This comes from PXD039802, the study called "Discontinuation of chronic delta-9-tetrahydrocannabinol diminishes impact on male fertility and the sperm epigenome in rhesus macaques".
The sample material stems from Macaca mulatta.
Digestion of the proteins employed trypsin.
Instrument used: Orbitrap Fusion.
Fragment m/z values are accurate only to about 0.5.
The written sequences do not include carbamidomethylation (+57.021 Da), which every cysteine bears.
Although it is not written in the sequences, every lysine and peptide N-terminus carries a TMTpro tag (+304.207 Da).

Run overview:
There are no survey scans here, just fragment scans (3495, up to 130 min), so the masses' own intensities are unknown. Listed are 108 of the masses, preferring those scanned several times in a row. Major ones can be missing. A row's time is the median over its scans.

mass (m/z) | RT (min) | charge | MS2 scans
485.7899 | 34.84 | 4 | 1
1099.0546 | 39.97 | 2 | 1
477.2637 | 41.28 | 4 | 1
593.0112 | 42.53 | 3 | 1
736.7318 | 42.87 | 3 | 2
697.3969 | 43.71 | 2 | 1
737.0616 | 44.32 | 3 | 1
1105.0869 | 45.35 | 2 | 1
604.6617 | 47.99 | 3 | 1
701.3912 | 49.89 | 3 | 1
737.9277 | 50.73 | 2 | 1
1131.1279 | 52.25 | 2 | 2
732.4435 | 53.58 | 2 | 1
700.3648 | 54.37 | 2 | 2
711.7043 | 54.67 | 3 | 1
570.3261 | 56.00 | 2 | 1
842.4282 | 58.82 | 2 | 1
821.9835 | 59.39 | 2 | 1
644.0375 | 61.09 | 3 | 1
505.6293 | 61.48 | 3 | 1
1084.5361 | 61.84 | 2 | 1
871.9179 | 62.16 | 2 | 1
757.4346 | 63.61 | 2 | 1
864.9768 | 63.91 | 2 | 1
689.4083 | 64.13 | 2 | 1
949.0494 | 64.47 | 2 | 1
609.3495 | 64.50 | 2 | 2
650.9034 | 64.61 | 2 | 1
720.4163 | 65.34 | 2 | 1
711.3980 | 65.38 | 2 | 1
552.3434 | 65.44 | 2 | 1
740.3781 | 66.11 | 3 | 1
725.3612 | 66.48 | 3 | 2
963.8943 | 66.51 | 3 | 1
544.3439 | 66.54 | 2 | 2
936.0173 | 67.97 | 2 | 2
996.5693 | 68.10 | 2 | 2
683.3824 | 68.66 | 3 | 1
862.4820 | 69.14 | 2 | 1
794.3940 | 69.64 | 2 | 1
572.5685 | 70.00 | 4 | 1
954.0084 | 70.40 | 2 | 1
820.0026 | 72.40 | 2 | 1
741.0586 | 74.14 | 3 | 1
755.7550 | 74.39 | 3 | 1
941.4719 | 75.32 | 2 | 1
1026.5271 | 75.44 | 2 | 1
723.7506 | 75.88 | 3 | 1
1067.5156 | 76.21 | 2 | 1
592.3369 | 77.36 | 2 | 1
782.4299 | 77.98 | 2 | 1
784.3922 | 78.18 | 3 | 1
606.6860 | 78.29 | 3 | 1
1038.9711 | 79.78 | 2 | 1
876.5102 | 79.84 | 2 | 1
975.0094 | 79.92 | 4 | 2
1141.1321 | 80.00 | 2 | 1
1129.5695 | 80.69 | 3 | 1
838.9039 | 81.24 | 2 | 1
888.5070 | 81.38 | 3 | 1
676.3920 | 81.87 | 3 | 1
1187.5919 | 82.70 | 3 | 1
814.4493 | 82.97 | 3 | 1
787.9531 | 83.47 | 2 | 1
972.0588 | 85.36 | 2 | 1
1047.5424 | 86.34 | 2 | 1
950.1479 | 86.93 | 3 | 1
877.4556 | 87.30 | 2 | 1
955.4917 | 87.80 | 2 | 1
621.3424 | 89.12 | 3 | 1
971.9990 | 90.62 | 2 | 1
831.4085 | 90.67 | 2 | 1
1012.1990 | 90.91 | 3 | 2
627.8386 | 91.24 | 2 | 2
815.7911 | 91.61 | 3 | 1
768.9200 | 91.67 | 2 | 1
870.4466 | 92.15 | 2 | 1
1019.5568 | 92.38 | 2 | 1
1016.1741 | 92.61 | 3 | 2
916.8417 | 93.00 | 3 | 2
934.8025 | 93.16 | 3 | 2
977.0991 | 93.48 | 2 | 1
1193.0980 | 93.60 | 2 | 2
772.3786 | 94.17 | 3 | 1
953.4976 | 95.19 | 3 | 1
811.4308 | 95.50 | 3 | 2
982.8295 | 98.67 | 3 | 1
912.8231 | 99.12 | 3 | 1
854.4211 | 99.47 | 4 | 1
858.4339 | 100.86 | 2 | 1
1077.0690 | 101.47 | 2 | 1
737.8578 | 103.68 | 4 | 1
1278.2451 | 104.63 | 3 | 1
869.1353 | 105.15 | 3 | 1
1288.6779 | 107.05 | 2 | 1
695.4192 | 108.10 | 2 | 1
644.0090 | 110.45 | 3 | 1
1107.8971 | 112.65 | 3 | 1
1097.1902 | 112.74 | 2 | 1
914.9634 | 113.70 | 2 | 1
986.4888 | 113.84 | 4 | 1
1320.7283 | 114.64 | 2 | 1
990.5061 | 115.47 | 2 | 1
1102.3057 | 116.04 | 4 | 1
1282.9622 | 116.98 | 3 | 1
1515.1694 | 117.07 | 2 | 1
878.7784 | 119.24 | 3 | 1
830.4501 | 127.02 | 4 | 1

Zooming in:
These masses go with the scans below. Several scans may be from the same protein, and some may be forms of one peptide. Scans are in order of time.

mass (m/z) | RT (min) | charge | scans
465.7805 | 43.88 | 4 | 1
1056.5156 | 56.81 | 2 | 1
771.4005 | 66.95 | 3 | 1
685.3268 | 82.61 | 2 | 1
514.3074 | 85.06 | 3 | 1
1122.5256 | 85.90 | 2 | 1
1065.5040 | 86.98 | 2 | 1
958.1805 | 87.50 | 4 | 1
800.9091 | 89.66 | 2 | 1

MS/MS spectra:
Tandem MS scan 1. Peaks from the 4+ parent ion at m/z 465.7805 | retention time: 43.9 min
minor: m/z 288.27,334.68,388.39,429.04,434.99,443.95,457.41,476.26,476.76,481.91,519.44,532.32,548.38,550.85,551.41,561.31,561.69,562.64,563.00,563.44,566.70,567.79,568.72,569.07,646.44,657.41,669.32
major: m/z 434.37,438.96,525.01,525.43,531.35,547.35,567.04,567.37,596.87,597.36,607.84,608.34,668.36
Leading candidate: EIVNKHNELR (99%)
Protein: Cysteine rich secretory protein 3 (CRISP3, F7FY55)
Fragment ions:
| m/z | ion |
|---|---|
| 288.27 | y2 |
| 531.35 | y4 |
| 668.36 | y5 |
| 334.68 | y5 2+ |
| 550.85 | y6 2+ |
| 607.84 | y7 2+ |
| 657.41 | y8 2+ |
| 438.96 | y8 3+ |
| 434.37 | b1 |
| 547.35 | b2 |
| 646.44 | b3 |
| 596.87 | b5 2+ |
| 525.01 | b8 3+ |
| 532.32 | y4 isotope |
| 548.38 | b2 isotope |
| 669.32 | y5 isotope |

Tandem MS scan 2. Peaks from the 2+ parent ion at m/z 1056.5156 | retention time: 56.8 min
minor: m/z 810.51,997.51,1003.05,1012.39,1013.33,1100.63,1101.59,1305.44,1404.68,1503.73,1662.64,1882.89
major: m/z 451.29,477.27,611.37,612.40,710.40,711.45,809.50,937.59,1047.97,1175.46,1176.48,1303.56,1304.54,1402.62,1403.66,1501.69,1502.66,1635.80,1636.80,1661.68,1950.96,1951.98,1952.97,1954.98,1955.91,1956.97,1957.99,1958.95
Leading candidate: GDCCTNYQVVCK (99%)
Protein: Autotaxin (ENPP2, F6YGP1)
Fragment ions:
| m/z | ion |
|---|---|
| 451.29 | y1 |
| 611.37 | y2 |
| 710.40 | y3 |
| 809.50 | y4 |
| 937.59 | y5 |
| 1100.63 | y6 |
| 1635.80 | y10 |
| 477.27 | b2 |
| 1012.39 | b6 |
| 1175.46 | b7 |
| 1303.56 | b8 |
| 1402.62 | b9 |
| 1501.69 | b10 |
| 1661.68 | b11 |
| 612.40 | y2 isotope |
| 711.45 | y3 isotope |
| 810.51 | y4 isotope |
| 1101.59 | y6 isotope |
| 1176.48 | b7 isotope |
| 1304.54 | b8 isotope |
| 1502.66 | b10 isotope |
| 1636.80 | y10 isotope |
| 1662.64 | b11 isotope |

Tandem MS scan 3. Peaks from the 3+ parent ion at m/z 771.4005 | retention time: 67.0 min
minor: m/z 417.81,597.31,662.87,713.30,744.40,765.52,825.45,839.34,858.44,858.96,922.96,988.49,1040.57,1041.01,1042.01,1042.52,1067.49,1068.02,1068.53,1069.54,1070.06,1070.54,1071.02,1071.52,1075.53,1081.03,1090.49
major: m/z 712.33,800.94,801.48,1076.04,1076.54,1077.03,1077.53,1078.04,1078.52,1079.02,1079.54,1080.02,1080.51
Leading candidate: YEDLYSNCENLKR (90%)
Protein: Cysteine rich secretory protein 3 (CRISP3, F7FY55)
Fragment ions:
| m/z | ion |
|---|---|
| 417.81 | y4 2+ |
| 662.87 | y8 2+ |
| 744.40 | y9 2+ |
| 800.94 | y10 2+ |
| 858.44 | y11 2+ |
| 922.96 | y12 2+ |
| 597.31 | b2 |
| 712.33 | b3 |
| 825.45 | b4 |
| 988.49 | b5 |
| 1075.53 | b6 |
| 1069.54 | b12 2+ |
| 765.52 | p-H2O 3+ |
| 713.30 | b3 isotope |

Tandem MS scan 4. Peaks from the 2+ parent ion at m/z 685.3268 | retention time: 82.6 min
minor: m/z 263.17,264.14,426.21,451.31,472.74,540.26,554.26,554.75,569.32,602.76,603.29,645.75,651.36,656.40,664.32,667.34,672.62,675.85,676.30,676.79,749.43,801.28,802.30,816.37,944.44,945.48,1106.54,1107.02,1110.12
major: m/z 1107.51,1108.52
Leading candidate: TYSCQYPF (99%)
Protein: Cysteine rich secretory protein 3 (CRISP3, F7FY55)
Fragment ions:
| m/z | ion |
|---|---|
| 263.17 | y2 |
| 426.21 | y3 |
| 554.26 | y4 |
| 816.37 | b4 |
| 944.44 | b5 |
| 1107.51 | b6 |
| 676.30 | p-H2O 2+ |
| 945.48 | b5 isotope |
| 1108.52 | b6 isotope |

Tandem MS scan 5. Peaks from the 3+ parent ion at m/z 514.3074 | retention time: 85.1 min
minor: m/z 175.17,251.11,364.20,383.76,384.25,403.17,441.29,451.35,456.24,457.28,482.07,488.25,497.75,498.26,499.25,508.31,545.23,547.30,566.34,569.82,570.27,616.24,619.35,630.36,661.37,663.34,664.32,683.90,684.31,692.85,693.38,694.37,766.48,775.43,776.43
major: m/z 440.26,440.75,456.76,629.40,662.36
Leading candidate: IEDIHLLVER (99%)
Protein: Autotaxin (ENPP2, F6YGP1)
Fragment ions:
| m/z | ion |
|---|---|
| 175.17 | y1 |
| 403.17 | y3 |
| 629.40 | y5 |
| 766.48 | y6 |
| 383.76 | y6 2+ |
| 440.26 | y7 2+ |
| 497.75 | y8 2+ |
| 547.30 | b2 |
| 662.36 | b3 |
| 775.43 | b4 |
| 456.76 | b5 2+ |
| 569.82 | b7 2+ |
| 619.35 | b8 2+ |
| 683.90 | b9 2+ |
| 499.25 | y4-NH3 |
| 630.36 | y5 isotope |
| 663.34 | b3 isotope |
| 776.43 | b4 isotope |

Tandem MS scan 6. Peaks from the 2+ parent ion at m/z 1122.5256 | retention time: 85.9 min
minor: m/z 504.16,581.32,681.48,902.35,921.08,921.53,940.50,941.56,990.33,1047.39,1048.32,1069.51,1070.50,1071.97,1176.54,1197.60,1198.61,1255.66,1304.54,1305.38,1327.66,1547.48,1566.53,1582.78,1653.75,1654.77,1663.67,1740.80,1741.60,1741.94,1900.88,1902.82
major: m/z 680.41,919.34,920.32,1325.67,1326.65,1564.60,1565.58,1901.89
Leading candidate: LYVPYEQGAPCASCPNN (99%)
Protein: Cysteine rich secretory protein 3 (CRISP3, F7FY55)
Fragment ions:
| m/z | ion |
|---|---|
| 504.16 | y4 |
| 919.34 | y8 |
| 990.33 | y9 |
| 1047.39 | y10 |
| 1304.54 | y12 |
| 1564.60 | y14 |
| 1663.67 | y15 |
| 581.32 | b2 |
| 680.41 | b3 |
| 940.50 | b5 |
| 1069.51 | b6 |
| 1197.60 | b7 |
| 1325.67 | b9 |
| 1582.78 | b11 |
| 1653.75 | b12 |
| 1740.80 | b13 |
| 1900.88 | b14 |
| 902.35 | y8-NH3 |
| 1547.48 | y14-NH3 |
| 681.48 | b3 isotope |
| 920.32 | y8 isotope |
| 1048.32 | y10 isotope |
| 1070.50 | b6 isotope |
| 1198.61 | b7 isotope |
| 1305.38 | y12 isotope |
| 1326.65 | b9 isotope |
| 1654.77 | b12 isotope |
| 1741.60 | b13 isotope |

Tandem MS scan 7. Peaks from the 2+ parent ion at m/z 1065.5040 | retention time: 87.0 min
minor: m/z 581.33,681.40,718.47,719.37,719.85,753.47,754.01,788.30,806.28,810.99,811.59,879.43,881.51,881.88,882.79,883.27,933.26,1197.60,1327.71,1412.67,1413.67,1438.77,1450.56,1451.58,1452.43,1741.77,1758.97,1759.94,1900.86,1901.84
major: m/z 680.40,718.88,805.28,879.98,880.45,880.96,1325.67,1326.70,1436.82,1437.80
Compared with scan 6, this peptide measures about 114.04 Da lighter. Shared peaks include that scan's b2, b3, b7, b9 and b14. Shifted by that mass: that scan's y8 to 805.28 (y7 here), y10 to 933.26 (y9 here), y14 to 1450.56 (y13 here).
Leading candidate: LYVPYEQGAPCASCPN (65%)
Protein: Cysteine rich secretory protein 3 (CRISP3, F7FY55), if the peptide is right
Fragment ions:
| m/z | ion |
|---|---|
| 805.28 | y7 |
| 933.26 | y9 |
| 1450.56 | y13 |
| 581.33 | b2 |
| 680.40 | b3 |
| 1197.60 | b7 |
| 1325.67 | b9 |
| 1900.86 | b14 |
| 788.30 | y7-NH3 |
| 681.40 | b3 isotope |
| 806.28 | y7 isotope |
| 1326.70 | b9 isotope |
| 1451.58 | y13 isotope |
| 1901.84 | b14 isotope |

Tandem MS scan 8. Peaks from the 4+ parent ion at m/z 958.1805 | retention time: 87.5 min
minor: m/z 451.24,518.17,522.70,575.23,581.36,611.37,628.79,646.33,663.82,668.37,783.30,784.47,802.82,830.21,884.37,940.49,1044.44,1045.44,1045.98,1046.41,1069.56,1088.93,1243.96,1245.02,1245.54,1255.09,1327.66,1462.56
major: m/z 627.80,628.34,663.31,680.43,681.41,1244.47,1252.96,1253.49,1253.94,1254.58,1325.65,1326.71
Against scan 6, the neutral mass is about 1585.66 Da heavier. Shared peaks include that scan's b2, b3, b5, b6 and b9.
Leading candidate: LYVPYEQGAPCASCPNNCDDGLCTN[Deamidated]GCK (98%)
Protein: Cysteine rich secretory protein 3 (CRISP3, F7FY55)
Fragment ions:
| m/z | ion |
|---|---|
| 451.24 | y1 |
| 611.37 | y2 |
| 668.37 | y3 |
| 783.30 | y4 |
| 884.37 | y5 |
| 1044.44 | y6 |
| 522.70 | y6 2+ |
| 802.82 | y11 2+ |
| 1045.44 | y15 2+ |
| 1088.93 | y16 2+ |
| 1253.49 | y19 2+ |
| 581.36 | b2 |
| 680.43 | b3 |
| 940.49 | b5 |
| 1069.56 | b6 |
| 627.80 | b8 2+ |
| 1325.65 | b9 |
| 1243.96 | y19-H2O 2+ |
| 663.31 | b9 2+ or b3-NH3 |
| 681.41 | b3 isotope |
| 784.47 | y4 isotope |
| 1326.71 | b9 isotope |

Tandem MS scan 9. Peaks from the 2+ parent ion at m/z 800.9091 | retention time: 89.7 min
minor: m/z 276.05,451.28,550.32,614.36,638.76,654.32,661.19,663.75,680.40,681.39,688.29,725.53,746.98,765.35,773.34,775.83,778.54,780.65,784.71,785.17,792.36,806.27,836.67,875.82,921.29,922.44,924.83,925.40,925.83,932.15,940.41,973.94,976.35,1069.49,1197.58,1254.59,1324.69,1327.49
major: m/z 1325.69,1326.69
Against scan 6, the neutral mass is about 643.23 Da lighter. The peaks in common include scan 6's b3, b5, b6, b7 and b9. Shifted by that mass: that scan's y8 to 276.05 (y2 here), y12 to 661.19 (y6 here), y14 to 921.29 (y8 here).
Leading candidate: LYVPYEQGAPC (99%)
Protein: Cysteine rich secretory protein 3 (CRISP3, F7FY55)
Fragment ions:
| m/z | ion |
|---|---|
| 276.05 | y2 |
| 661.19 | y6 |
| 921.29 | y8 |
| 680.40 | b3 |
| 940.41 | b5 |
| 1069.49 | b6 |
| 1197.58 | b7 |
| 1254.59 | b8 |
| 1325.69 | b9 |
| 806.27 | y7-H2O |
| 681.39 | b3 isotope |
| 1326.69 | b9 isotope |

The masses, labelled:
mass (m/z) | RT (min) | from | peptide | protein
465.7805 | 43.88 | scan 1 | EIVNKHNELR | CRISP3
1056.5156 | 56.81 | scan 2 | GDCCTNYQVVCK | ENPP2
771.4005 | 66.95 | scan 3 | YEDLYSNCENLKR | CRISP3
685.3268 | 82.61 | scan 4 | TYSCQYPF | CRISP3
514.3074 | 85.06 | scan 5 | IEDIHLLVER | ENPP2
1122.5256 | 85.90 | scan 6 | LYVPYEQGAPCASCPNN | CRISP3
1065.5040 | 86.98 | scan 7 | LYVPYEQGAPCASCPN (uncertain) | CRISP3, if the peptide is right
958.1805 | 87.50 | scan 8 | LYVPYEQGAPCASCPNNCDDGLCTN[Deamidated]GCK | CRISP3
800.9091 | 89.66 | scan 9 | LYVPYEQGAPC | CRISP3

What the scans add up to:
- Scans 1, 3, 4, 6, 8 and 9: 6 peptides of Cysteine rich secretory protein 3 (CRISP3, F7FY55). These scans cover residues 91-100 and 231-279 of its 295 residues. Scan 7 may belong here too.
- Scans 2 and 5: 2 peptides of Autotaxin (ENPP2, F6YGP1). These scans cover residues 222-233 and 587-596 of its 1034 residues.